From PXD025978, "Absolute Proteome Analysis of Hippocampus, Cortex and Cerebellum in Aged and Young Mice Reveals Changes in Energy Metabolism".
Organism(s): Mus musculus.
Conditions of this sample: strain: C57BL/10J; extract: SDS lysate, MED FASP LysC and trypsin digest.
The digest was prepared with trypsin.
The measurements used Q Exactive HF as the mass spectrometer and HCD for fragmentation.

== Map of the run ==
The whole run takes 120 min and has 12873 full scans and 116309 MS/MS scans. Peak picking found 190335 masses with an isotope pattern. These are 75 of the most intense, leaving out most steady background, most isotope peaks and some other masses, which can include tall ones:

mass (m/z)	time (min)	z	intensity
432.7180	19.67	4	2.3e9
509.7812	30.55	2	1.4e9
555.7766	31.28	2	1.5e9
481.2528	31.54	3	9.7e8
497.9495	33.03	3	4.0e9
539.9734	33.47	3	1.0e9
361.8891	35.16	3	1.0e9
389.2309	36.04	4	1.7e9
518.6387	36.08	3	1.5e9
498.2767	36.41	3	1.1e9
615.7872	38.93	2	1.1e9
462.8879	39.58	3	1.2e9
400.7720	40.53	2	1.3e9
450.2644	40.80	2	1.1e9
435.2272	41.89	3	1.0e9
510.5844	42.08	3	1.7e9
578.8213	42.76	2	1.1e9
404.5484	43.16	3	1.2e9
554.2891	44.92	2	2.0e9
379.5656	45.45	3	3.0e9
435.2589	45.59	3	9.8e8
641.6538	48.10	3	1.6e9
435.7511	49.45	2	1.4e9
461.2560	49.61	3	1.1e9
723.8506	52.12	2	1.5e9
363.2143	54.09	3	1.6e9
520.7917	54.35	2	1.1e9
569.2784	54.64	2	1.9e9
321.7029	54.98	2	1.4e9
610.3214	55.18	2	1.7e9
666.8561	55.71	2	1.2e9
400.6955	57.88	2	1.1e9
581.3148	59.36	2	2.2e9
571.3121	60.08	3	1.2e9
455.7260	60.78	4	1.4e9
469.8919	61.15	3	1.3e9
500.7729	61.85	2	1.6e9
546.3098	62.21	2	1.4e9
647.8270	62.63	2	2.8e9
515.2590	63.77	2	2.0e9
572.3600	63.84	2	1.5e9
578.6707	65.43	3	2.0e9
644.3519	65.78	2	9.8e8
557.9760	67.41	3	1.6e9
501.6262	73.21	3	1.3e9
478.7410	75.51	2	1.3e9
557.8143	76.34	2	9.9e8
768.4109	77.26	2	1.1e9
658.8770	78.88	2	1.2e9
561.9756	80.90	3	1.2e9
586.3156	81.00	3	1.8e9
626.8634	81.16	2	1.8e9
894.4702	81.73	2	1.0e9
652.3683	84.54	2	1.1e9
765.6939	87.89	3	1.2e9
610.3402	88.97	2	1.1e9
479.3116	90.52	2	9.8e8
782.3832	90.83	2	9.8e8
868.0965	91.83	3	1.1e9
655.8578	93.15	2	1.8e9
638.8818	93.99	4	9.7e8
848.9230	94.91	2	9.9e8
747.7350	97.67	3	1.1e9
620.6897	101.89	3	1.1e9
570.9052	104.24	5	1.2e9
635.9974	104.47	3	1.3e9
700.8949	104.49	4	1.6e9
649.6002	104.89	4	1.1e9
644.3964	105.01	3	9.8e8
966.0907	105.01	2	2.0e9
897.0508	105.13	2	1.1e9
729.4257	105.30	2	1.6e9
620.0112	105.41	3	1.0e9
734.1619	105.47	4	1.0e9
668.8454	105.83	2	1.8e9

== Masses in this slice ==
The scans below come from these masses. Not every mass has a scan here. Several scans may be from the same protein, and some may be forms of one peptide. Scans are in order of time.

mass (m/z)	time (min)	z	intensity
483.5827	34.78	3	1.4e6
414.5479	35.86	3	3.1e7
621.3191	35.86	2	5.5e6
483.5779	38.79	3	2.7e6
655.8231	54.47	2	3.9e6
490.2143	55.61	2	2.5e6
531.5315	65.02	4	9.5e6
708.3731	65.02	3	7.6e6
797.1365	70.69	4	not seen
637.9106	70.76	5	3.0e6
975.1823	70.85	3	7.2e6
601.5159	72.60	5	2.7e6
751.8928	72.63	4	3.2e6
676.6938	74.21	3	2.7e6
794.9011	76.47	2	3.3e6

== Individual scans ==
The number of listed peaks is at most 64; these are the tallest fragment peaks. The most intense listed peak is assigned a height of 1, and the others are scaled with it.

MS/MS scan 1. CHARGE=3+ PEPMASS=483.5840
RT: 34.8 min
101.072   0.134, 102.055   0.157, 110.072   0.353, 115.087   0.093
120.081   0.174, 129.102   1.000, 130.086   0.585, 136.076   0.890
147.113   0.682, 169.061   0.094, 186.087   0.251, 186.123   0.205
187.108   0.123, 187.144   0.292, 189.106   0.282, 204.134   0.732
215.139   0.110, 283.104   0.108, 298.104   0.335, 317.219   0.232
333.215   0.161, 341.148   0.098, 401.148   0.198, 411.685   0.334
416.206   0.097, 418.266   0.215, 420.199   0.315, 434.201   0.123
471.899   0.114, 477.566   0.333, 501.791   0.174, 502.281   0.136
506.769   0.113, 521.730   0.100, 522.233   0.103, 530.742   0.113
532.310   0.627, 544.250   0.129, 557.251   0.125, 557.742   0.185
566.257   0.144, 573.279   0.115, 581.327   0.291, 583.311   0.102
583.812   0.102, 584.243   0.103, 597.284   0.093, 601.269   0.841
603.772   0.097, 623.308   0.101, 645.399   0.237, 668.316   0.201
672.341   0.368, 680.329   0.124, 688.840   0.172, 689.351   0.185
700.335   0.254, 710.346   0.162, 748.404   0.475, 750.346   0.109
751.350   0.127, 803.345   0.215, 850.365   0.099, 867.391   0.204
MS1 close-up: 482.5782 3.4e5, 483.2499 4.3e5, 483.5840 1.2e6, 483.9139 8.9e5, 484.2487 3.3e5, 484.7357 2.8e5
Shortlist:
* SRENGGVCIAQSVK via the M+1 peak [99%]
From: Metabotropic glutamate receptor 4 (Grm4, Q68EF4)
Peak identities: 101.072 immonium Q | 102.055 immonium E | 129.102 y1-H2O | 130.086 y1-NH3 | 147.113 y1 | 333.215 y3 | 477.566 p-NH3^3+ | 532.310 y5 | 544.250 b5 | 573.279 a6 | 584.243 b6-NH3 | 601.269 b6 | 645.399 y6 | 672.341 y13-NH3^2+ | 700.335 b7 | 748.404 y7 | 803.345 b8

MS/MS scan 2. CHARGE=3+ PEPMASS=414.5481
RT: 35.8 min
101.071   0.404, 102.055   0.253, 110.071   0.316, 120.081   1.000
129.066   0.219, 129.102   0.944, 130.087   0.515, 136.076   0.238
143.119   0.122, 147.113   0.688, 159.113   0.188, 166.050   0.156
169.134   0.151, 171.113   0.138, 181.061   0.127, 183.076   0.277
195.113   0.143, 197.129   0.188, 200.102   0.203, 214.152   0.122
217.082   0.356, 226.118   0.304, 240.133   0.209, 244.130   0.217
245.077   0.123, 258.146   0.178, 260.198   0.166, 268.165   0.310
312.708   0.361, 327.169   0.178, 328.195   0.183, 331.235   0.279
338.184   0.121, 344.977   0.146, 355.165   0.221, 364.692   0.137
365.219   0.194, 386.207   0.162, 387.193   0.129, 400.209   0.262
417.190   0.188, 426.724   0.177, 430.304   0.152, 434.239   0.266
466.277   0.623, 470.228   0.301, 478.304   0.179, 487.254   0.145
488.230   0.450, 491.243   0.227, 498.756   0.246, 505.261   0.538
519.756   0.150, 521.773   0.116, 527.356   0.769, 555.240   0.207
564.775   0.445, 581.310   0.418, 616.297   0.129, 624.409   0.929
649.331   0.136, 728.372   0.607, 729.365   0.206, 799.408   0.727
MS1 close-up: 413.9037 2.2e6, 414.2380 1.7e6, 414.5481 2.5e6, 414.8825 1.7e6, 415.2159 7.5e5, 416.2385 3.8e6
Shortlist:
* AQGSVAFDYRK [99%]
From: Spectrin beta chain (Sptbn2, Q68FG2)
Peak identities: 101.071 immonium Q | 120.081 immonium F | 129.102 y1-H2O | 130.087 y1-NH3 | 136.076 immonium Y | 147.113 y1 | 183.076 b2-NH3 | 200.102 b2 | 226.118 GSV-H2O internal | 244.130 GSV internal | 364.692 y5^2+ | 400.209 y6^2+ | 466.277 y3 | 521.773 y9^2+ | 581.310 y4 | 728.372 y5 | 799.408 y6
Probable second peptide in the scan: KEETQPPVALK, 3+, precursor 413.90. Ions: 258.146 b2 | 260.198 y2 | 331.235 y3 | 430.304 y4 | 527.356 y5 | 616.297 b5 | 624.409 y6

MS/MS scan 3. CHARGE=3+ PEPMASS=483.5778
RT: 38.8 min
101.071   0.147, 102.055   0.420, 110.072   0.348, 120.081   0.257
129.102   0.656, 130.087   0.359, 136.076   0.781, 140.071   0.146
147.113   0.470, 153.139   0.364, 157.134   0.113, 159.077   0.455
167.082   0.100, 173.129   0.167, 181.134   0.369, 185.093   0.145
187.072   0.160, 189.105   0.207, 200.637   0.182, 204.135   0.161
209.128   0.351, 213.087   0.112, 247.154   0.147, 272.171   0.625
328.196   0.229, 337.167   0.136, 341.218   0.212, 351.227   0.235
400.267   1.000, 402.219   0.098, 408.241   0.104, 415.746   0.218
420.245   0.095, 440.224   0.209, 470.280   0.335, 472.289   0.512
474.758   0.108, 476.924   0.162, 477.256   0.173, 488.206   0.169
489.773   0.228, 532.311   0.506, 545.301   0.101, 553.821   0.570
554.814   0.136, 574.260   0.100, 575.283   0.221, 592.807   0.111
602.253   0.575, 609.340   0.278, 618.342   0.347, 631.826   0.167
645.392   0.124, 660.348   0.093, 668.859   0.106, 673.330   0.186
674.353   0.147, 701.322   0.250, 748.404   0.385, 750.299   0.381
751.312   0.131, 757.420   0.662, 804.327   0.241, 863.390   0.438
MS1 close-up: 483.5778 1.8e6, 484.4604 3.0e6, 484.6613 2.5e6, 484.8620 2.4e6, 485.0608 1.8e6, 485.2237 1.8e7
Shortlist:
* SREN[Deamidated]GGVCIAQSVK [85%]
From: Metabotropic glutamate receptor 4 (Grm4, Q68EF4)
Peak identities: 101.071 immonium Q | 102.055 immonium E | 129.102 y1-H2O | 130.087 y1-NH3 | 147.113 y1 | 488.206 b4 | 532.311 y5 | 574.260 a6 | 602.253 b6 | 645.392 y6 | 673.330 a7 | 701.322 b7 | 748.404 y7 | 804.327 b8

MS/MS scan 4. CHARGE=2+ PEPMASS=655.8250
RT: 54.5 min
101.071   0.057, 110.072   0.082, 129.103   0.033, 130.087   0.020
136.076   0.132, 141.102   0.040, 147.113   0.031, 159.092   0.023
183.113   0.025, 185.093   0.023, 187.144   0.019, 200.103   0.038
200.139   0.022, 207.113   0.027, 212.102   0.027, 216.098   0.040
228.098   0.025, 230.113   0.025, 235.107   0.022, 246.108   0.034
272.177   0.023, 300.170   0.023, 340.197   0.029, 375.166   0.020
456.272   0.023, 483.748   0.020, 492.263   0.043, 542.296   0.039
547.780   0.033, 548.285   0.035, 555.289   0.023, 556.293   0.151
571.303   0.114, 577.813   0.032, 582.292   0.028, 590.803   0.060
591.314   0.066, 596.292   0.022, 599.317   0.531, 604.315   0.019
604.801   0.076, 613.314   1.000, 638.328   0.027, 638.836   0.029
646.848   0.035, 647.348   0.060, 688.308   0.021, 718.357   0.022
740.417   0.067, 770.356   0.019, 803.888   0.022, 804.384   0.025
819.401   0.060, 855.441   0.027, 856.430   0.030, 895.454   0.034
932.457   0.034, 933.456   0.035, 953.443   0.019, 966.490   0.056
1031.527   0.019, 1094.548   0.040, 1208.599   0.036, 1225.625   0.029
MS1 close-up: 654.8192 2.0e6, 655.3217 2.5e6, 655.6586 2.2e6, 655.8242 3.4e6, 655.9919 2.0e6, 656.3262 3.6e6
Shortlist:
* QTYVTYTNHAI [90%]
From: Metabotropic glutamate receptor 4 (Grm4, Q68EF4)
Peak identities: 101.071 a1 | 110.072 immonium H | 136.076 immonium Y | 212.102 b2-H2O | 230.113 b2 | 340.197 y3 | 375.166 b3-H2O | 555.289 y5 | 718.357 y6 | 819.401 y7 | 953.443 b8-H2O

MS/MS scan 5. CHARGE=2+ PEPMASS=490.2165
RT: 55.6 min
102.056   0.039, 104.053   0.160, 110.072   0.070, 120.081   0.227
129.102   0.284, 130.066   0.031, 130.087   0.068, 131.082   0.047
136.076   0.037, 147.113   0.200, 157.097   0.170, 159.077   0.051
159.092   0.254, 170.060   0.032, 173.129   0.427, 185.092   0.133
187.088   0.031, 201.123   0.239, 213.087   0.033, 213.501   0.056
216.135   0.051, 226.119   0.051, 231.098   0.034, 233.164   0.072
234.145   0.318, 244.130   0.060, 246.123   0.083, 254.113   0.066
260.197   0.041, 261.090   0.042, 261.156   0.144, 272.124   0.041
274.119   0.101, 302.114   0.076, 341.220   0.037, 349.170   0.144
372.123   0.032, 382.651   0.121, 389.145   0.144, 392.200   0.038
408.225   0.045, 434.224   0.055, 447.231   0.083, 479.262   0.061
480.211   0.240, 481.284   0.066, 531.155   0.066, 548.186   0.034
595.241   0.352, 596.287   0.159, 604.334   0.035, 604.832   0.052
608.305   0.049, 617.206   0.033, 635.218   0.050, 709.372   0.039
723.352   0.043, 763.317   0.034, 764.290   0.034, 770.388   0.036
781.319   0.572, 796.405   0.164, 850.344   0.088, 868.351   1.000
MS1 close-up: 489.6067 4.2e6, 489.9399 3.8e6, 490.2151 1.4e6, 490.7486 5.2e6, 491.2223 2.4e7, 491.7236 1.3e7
Shortlist:
* [Gln->pyro-Glu]-QEMEAFNK [90%]
From: Spectrin beta chain (Sptbn2, Q68FG2)
Peak identities: 102.056 immonium E | 104.053 immonium M | 120.081 immonium F | 129.102 y1-H2O | 130.087 y1-NH3 | 147.113 y1 | 213.087 a2 | 244.130 y2-NH3 | 261.156 y2 | 372.123 b3 | 408.225 y3 | 479.262 y4 | 608.305 y5

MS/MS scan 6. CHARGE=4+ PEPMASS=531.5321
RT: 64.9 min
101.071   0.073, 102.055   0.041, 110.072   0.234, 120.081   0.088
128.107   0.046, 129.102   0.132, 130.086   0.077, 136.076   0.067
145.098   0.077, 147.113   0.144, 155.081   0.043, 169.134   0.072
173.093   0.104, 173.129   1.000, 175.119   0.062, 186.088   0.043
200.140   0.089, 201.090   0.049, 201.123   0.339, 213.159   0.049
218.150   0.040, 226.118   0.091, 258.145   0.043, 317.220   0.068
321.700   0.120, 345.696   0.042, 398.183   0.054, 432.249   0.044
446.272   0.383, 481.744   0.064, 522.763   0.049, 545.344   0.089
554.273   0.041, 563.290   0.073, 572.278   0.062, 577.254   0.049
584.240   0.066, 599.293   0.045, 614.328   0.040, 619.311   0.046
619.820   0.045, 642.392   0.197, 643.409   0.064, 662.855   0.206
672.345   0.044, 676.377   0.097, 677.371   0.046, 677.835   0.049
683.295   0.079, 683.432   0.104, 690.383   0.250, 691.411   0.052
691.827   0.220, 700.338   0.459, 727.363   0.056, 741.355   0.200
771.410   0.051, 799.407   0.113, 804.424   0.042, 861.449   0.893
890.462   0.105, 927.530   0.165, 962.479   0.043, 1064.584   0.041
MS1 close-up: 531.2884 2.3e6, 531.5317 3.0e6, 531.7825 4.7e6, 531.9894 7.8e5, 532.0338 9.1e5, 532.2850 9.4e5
Shortlist:
* DARAASAGVPYHGEVPVSLAR [99%]
From: Spectrin beta chain (Sptbn2, Q68FG2)
Peak identities: 102.055 immonium E | 110.072 immonium H | 136.076 immonium Y | 175.119 y1 | 321.700 y6^2+ | 398.183 PYH internal | 446.272 y4 | 545.344 y5 | 554.273 b6-H2O | 572.278 b6 | 614.328 y11^2+ | 642.392 y6 | 662.855 y12^2+ | 672.345 a8 | 691.827 b14^2+ | 700.338 b8 | 741.355 b15^2+ | 771.410 a9 | 799.407 b9 | 927.530 y9 | 1064.584 y10

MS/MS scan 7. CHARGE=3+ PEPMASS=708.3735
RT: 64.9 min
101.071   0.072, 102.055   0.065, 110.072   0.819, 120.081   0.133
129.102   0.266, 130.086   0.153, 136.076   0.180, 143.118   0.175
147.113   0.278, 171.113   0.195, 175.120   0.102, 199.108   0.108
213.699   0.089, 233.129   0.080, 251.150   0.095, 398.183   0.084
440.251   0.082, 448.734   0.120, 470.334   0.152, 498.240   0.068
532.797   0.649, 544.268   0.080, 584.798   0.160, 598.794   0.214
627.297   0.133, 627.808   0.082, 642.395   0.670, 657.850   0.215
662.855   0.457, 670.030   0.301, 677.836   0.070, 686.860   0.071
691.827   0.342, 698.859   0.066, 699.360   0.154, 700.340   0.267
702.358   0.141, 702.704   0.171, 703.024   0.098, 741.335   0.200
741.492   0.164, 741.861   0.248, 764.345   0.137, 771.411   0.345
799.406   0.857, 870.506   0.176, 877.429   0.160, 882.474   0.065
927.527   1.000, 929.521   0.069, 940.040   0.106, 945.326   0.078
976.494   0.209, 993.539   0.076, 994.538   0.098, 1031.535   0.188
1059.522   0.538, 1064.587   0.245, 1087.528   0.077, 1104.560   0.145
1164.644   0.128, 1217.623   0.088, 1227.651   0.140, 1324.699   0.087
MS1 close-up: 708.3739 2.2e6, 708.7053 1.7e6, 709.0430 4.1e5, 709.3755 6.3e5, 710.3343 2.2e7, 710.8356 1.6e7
Same neutral mass as scan 6, at another charge and at about the same time. The peaks in common include scan 6's b8, b9, b14^2+, y1, y6, y9, y10 and y12^2+.
Shortlist:
* DARAASAGVPYHGEVPVSLAR [90%]
From: Spectrin beta chain (Sptbn2, Q68FG2)
Peak identities: 102.055 immonium E | 110.072 immonium H | 136.076 immonium Y | 175.120 y1 | 398.183 PYH internal | 448.734 b10^2+ | 532.797 y10^2+ | 598.794 b12^2+ | 642.395 y6 | 662.855 y12^2+ | 670.030 y20^3+ | 691.827 b14^2+ | 700.340 b8 | 771.411 a9 | 799.406 b9 | 870.506 y8 | 927.527 y9 | 1031.535 a11 | 1059.522 b11 | 1064.587 y10 | 1227.651 y11 | 1324.699 y12

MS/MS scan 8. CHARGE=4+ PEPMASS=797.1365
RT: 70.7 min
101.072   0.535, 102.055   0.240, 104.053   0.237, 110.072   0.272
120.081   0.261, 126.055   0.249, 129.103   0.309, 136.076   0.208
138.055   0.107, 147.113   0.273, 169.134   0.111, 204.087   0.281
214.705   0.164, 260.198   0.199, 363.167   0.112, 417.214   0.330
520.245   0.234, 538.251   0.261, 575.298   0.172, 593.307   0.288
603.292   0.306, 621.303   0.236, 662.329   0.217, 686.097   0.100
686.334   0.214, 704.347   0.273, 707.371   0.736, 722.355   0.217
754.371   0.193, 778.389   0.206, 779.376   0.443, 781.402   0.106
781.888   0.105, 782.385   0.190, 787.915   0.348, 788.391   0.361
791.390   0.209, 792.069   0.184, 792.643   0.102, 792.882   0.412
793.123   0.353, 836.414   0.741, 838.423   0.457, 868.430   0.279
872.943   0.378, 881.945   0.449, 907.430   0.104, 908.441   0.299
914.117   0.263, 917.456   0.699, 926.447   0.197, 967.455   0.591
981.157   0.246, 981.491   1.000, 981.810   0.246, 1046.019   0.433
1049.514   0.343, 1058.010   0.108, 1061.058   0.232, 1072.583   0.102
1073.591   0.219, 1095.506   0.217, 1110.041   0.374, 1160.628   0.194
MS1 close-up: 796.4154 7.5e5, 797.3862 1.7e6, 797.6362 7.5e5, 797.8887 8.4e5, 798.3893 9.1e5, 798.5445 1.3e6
Shortlist:
* SSEAAHGATLPTRGPELSAQEQMEGMLCRK [90%]
From: Spectrin beta chain (Sptbn2, Q68FG2)
Peak identities: 101.072 immonium Q | 102.055 immonium E | 104.053 immonium M | 110.072 immonium H | 129.103 y1-H2O | 147.113 y1 | 707.371 y6 | 754.371 y20^3+ | 781.888 b16^2+ | 782.385 b16^2+ M+1 | 792.069 y21^3+ | 792.643 p-H2O^4+ | 792.882 p-NH3^4+ | 836.414 y7 | 838.423 b17^2+ | 868.430 y24^3+ | 872.943 b18-H2O^2+ | 881.945 b18^2+ | 907.430 b10-H2O | 908.441 b19-H2O^2+ | 914.117 y25^3+ | 917.456 b19^2+ | 967.455 y8 | 981.491 b20^2+ | 1046.019 b21^2+ | 1095.506 y9 | 1110.041 b22^2+

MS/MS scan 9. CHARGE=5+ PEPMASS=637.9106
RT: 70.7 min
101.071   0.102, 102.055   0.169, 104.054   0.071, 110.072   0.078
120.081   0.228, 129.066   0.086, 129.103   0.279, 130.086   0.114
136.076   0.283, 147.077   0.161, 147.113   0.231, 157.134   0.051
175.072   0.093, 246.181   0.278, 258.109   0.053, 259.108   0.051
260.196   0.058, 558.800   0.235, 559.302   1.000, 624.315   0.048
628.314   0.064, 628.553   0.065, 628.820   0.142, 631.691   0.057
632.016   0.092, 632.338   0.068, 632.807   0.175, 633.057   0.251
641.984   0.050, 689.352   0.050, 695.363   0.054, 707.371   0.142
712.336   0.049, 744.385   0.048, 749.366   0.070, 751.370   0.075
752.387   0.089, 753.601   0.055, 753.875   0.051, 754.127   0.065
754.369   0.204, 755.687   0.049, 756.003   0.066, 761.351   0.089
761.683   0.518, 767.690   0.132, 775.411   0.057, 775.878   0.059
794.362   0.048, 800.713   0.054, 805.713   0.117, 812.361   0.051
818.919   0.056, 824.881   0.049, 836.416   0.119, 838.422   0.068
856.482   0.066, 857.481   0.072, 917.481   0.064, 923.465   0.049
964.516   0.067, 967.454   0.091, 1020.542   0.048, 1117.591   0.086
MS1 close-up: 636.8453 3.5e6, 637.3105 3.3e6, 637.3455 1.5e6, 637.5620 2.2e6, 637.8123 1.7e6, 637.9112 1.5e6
Same neutral mass as scan 8, at another charge and at about the same time. Recurring here: that scan's b17^2+, y1, y6, y7, y8 and y20^3+.
Shortlist:
* SSEAAHGATLPTRGPELSAQEQMEGMLCRK [90%]
From: Spectrin beta chain (Sptbn2, Q68FG2)
Peak identities: 101.071 immonium Q | 102.055 immonium E | 104.054 immonium M | 110.072 immonium H | 129.103 y1-H2O | 130.086 y1-NH3 | 147.077 a2 | 147.113 y1 | 175.072 b2 | 707.371 y6 | 712.336 y12^2+ | 754.369 y20^3+ | 812.361 b9 | 836.416 y7 | 838.422 b17^2+ | 967.454 y8

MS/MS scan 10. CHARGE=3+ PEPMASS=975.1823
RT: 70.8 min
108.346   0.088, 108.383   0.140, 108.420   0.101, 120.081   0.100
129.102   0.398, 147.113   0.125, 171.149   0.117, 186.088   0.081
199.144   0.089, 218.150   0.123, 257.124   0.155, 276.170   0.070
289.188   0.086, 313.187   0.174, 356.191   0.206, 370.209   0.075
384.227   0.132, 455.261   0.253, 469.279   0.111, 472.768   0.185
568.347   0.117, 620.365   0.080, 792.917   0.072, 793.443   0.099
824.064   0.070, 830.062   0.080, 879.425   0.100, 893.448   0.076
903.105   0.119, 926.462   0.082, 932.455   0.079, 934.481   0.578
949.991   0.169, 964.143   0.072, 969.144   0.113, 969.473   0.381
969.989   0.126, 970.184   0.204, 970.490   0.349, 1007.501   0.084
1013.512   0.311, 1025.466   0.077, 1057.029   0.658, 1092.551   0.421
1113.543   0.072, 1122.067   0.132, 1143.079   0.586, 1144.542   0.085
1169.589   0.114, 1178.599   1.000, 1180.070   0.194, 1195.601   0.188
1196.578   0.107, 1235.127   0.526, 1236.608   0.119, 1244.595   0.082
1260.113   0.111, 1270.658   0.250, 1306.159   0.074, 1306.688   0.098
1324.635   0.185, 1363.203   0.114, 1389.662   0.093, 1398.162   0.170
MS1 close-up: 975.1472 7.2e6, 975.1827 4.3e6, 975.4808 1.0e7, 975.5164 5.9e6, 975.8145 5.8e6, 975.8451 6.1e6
Shortlist:
* VVNAAIATASSAPGESEEPVVPSASRGLTR [99%]
From: Spectrin beta chain (Sptbn2, Q68FG2)
Peak identities: 171.149 a2 | 186.088 NA internal | 199.144 b2 | 257.124 NAA internal | 276.170 y2 | 313.187 b3 | 356.191 VNAA internal | 370.209 NAAI internal | 384.227 b4 | 455.261 b5 | 472.768 y9^2+ | 568.347 b6 | 620.365 y12^2+ | 792.917 y15^2+ | 793.443 b9-H2O | 934.481 y18^2+ | 969.989 y19^2+ | 1013.512 y20^2+ | 1057.029 y21^2+ | 1092.551 y22^2+ | 1143.079 y23^2+ | 1169.589 y24-H2O^2+ | 1178.599 y24^2+ | 1235.127 y25^2+ | 1270.658 y26^2+ | 1306.159 y27^2+ | 1363.203 y28^2+

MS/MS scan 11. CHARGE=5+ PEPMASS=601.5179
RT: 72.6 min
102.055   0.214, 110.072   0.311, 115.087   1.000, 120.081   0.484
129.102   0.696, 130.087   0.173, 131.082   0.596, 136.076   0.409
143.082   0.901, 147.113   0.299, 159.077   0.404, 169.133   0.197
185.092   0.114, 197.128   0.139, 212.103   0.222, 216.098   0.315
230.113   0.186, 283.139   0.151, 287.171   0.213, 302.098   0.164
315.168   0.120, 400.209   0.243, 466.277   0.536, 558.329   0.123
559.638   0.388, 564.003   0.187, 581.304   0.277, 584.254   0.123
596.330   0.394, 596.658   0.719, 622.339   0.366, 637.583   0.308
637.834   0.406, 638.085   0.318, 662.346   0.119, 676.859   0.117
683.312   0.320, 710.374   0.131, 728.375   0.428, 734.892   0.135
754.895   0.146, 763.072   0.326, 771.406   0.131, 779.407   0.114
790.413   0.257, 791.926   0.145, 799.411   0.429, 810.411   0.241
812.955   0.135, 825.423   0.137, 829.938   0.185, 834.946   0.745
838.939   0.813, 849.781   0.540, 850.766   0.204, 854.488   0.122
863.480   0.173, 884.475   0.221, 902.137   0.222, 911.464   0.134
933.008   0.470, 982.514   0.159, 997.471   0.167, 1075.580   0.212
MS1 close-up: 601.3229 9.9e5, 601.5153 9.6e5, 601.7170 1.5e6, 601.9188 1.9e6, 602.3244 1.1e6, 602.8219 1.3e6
Relative to scan 2, this peptide measures about 1761.93 Da heavier. Shared peaks include that scan's y1, y3, y4, y5, y6 and y6^2+.
Shortlist:
* AASAGVPYHGEVPVSLARAQGSVAFDYRK [99%]
From: Spectrin beta chain (Sptbn2, Q68FG2)
Peak identities: 102.055 immonium E | 110.072 immonium H | 115.087 a2 | 120.081 immonium F | 129.102 y1-H2O | 130.087 y1-NH3 | 131.082 AS-CO internal | 136.076 immonium Y | 143.082 b2 | 147.113 y1 | 159.077 AS internal | 169.133 VP-CO internal | 197.128 VP internal | 212.103 b3-H2O | 216.098 SAG internal | 230.113 b3 | 283.139 b4-H2O | 315.168 SAGV internal | 400.209 y6^2+ | 466.277 y3 | 581.304 y4 | 622.339 y17^3+ | 683.312 PYHGEV internal | 728.375 y5 | 734.892 y13^2+ | 763.072 y21^3+ | 799.411 y6 | 834.946 y15^2+ | 849.781 y23^3+ | 884.475 y16^2+ | 933.008 y17^2+ | 1075.580 y20^2+

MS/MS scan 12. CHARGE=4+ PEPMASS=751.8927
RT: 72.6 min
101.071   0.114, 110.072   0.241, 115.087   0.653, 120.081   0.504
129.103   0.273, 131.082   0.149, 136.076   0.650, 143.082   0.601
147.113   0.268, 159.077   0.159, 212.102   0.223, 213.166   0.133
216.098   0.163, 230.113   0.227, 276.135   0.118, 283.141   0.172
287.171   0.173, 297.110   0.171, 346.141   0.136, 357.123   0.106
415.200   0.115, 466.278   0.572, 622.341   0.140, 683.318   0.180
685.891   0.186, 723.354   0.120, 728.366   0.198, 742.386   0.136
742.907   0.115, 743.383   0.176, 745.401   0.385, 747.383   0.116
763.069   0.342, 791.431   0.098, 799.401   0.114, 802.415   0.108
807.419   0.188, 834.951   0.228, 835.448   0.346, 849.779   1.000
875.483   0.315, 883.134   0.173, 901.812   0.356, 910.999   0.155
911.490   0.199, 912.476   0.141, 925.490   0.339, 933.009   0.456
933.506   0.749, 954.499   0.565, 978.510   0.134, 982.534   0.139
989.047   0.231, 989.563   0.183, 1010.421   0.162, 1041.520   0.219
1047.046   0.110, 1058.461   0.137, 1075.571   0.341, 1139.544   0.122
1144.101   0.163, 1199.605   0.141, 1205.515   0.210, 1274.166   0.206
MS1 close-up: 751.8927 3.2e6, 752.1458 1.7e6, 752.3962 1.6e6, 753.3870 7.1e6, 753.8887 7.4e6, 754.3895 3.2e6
Shortlist:
* AASAGVPYHGEVPVSLARAQGSVAFDYRK via the M+1 peak [99%]
From: Spectrin beta chain (Sptbn2, Q68FG2)
Peak identities: 101.071 immonium Q | 110.072 immonium H | 115.087 a2 | 120.081 immonium F | 129.103 y1-H2O | 131.082 AS-CO internal | 136.076 immonium Y | 143.082 b2 | 147.113 y1 | 159.077 AS internal | 212.102 b3-H2O | 216.098 SAG internal | 230.113 b3 | 283.141 b4-H2O | 466.278 y3 | 622.341 y17^3+ | 683.318 PYHGEV internal | 728.366 y5 | 747.383 p-NH3^4+ | 763.069 y21^3+ | 791.431 y14^2+ | 799.401 y6 | 834.951 y15^2+ | 835.448 y15^2+ M+1 | 849.779 y23^3+ | 875.483 y16-H2O^2+ | 901.812 y25^3+ | 925.490 y26^3+ | 933.009 y17^2+ | 933.506 y17^2+ M+1 | 954.499 y27^3+ | 982.534 y18^2+ | 1047.046 y19^2+ | 1075.571 y20^2+ | 1139.544 b12 | 1144.101 y21^2+ | 1274.166 y23^2+

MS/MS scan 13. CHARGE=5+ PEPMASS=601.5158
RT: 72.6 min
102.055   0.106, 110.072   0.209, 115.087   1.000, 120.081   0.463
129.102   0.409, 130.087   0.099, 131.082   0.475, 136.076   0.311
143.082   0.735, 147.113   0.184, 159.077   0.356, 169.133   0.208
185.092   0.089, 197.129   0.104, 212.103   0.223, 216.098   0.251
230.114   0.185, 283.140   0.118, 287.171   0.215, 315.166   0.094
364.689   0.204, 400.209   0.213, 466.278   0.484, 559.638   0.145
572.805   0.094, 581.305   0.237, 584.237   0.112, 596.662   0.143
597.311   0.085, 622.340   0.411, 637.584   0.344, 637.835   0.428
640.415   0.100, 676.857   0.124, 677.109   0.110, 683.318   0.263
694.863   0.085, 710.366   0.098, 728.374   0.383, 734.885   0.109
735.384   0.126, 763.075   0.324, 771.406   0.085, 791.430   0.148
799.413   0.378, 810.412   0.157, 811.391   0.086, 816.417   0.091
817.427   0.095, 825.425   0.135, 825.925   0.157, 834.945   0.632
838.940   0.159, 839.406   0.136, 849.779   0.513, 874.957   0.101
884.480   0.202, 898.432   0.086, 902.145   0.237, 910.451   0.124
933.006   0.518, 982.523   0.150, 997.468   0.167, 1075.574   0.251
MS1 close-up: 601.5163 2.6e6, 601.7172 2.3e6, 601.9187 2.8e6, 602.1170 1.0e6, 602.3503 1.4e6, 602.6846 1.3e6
Same precursor as scan 11 and at about the same time. The peaks in common include scan 11's y13^2+, y15^2+, y16^2+, y17^2+, y17^3+, y20^2+, y21^3+ and y23^3+.
Shortlist:
* AASAGVPYHGEVPVSLARAQGSVAFDYRK [99%]
From: Spectrin beta chain (Sptbn2, Q68FG2)
Peak identities: 102.055 immonium E | 110.072 immonium H | 115.087 a2 | 120.081 immonium F | 129.102 y1-H2O | 130.087 y1-NH3 | 131.082 AS-CO internal | 136.076 immonium Y | 143.082 b2 | 147.113 y1 | 159.077 AS internal | 169.133 VP-CO internal | 197.129 VP internal | 212.103 b3-H2O | 216.098 SAG internal | 230.114 b3 | 283.140 b4-H2O | 315.166 SAGV internal | 364.689 y5^2+ | 400.209 y6^2+ | 466.278 y3 | 581.305 y4 | 622.340 y17^3+ | 683.318 PYHGEV internal | 710.366 y5-H2O | 728.374 y5 | 734.885 y13^2+ | 735.384 y13^2+ M+1 | 763.075 y21^3+ | 791.430 y14^2+ | 799.413 y6 | 817.427 y22^3+ | 834.945 y15^2+ | 849.779 y23^3+ | 884.480 y16^2+ | 933.006 y17^2+ | 1075.574 y20^2+

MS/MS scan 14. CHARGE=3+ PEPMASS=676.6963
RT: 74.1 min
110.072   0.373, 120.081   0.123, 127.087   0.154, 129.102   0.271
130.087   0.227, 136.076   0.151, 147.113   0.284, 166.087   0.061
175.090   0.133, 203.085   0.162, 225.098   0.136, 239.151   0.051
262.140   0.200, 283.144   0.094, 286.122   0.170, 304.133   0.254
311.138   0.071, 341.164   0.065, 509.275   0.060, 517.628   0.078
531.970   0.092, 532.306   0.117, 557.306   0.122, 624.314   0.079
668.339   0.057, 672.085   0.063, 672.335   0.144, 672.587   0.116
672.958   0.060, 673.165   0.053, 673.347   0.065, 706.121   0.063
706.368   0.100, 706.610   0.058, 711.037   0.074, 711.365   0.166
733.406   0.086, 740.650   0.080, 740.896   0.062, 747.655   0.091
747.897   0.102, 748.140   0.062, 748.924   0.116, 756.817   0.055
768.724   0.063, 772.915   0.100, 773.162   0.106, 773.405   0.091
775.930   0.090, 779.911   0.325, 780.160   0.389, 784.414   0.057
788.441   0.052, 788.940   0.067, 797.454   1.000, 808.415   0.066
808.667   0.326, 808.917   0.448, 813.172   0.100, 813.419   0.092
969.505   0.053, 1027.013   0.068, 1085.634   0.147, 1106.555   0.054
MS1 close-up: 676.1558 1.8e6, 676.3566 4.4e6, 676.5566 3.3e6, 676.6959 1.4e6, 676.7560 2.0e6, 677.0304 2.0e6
Shortlist:
* AMTMPPVSQPEGSIVLRSK [90%]
From: Spectrin beta chain (Sptbn2, Q68FG2)
Peak identities: 129.102 y1-H2O | 130.087 y1-NH3 | 147.113 y1 | 175.090 a2 | 203.085 b2 | 286.122 b3-H2O | 304.133 b3 | 509.275 PPVSQ internal | 748.924 y14^2+ | 788.441 y15-H2O^2+ | 788.940 y15-NH3^2+ | 797.454 y15^2+ | 1085.634 y10

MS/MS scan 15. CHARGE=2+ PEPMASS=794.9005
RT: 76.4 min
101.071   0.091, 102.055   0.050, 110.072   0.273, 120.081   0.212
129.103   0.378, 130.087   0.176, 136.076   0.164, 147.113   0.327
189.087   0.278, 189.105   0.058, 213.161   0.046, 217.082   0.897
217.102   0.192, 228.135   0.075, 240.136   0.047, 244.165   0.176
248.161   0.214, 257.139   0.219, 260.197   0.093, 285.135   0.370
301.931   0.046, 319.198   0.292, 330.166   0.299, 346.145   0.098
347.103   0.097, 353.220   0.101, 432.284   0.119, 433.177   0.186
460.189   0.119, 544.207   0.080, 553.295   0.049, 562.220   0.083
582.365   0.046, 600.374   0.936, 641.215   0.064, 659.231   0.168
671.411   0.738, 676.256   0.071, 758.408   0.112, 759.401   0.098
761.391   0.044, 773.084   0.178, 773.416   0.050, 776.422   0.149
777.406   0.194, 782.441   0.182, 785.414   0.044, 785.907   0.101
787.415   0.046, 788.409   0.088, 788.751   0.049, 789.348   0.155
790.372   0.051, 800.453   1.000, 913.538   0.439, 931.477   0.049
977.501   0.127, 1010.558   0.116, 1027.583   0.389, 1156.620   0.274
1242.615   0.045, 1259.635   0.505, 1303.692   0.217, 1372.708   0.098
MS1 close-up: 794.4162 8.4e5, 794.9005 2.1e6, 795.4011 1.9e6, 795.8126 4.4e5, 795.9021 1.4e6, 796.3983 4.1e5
Shortlist:
* SELCENLEAPALATK [99%]
From: Metabotropic glutamate receptor 4 (Grm4, Q68EF4)
Peak identities: 102.055 immonium E | 129.103 y1-H2O | 130.087 y1-NH3 | 147.113 y1 | 189.087 a2 | 189.105 LC-CO internal | 217.082 b2 | 217.102 LC internal | 228.135 NL internal | 240.136 APA internal | 248.161 y2 | 319.198 y3 | 330.166 b3 | 346.145 ELC internal | 347.103 CEN internal | 353.220 APAL internal | 432.284 y4 | 433.177 b4 | 460.189 LCEN internal | 544.207 b5-H2O | 562.220 b5 | 582.365 y6-H2O | 600.374 y6 | 659.231 b6-NH3 | 671.411 y7 | 676.256 b6 | 782.441 y8-H2O | 789.348 b7 | 800.453 y8 | 913.538 y9 | 1010.558 y10-NH3 | 1027.583 y10 | 1156.620 y11 | 1242.615 y12-NH3 | 1259.635 y12 | 1372.708 y13

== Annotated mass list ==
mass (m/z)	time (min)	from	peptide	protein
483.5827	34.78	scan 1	SRENGGVCIAQSVK via the M+1 peak	Grm4
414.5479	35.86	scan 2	AQGSVAFDYRK	Sptbn2
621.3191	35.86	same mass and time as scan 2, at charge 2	AQGSVAFDYRK	Sptbn2
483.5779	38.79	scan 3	SREN[Deamidated]GGVCIAQSVK	Grm4
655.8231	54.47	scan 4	QTYVTYTNHAI	Grm4
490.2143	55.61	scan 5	[Gln->pyro-Glu]-QEMEAFNK	Sptbn2
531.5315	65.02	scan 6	DARAASAGVPYHGEVPVSLAR	Sptbn2
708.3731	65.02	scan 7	DARAASAGVPYHGEVPVSLAR	Sptbn2
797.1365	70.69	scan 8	SSEAAHGATLPTRGPELSAQEQMEGMLCRK	Sptbn2
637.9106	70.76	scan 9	SSEAAHGATLPTRGPELSAQEQMEGMLCRK	Sptbn2
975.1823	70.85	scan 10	VVNAAIATASSAPGESEEPVVPSASRGLTR	Sptbn2
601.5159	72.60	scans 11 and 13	AASAGVPYHGEVPVSLARAQGSVAFDYRK	Sptbn2
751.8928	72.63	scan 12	AASAGVPYHGEVPVSLARAQGSVAFDYRK via the M+1 peak	Sptbn2
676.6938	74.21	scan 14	AMTMPPVSQPEGSIVLRSK	Sptbn2
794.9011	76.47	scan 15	SELCENLEAPALATK	Grm4

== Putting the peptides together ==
- Scans 1, 3, 4 and 15: 3 peptides of Metabotropic glutamate receptor 4 (Grm4, Q68EF4). These scans cover residues 242-255 and 887-912 of its 912 residues.
- Scans 2, 5, 6, 7, 8, 9, 10, 11, 12, 13 and 14: 7 peptides of Spectrin beta chain (Sptbn2, Q68FG2). These scans cover residues 2199-2236, 2260-2291 and 2322-2370 of its 2388 residues.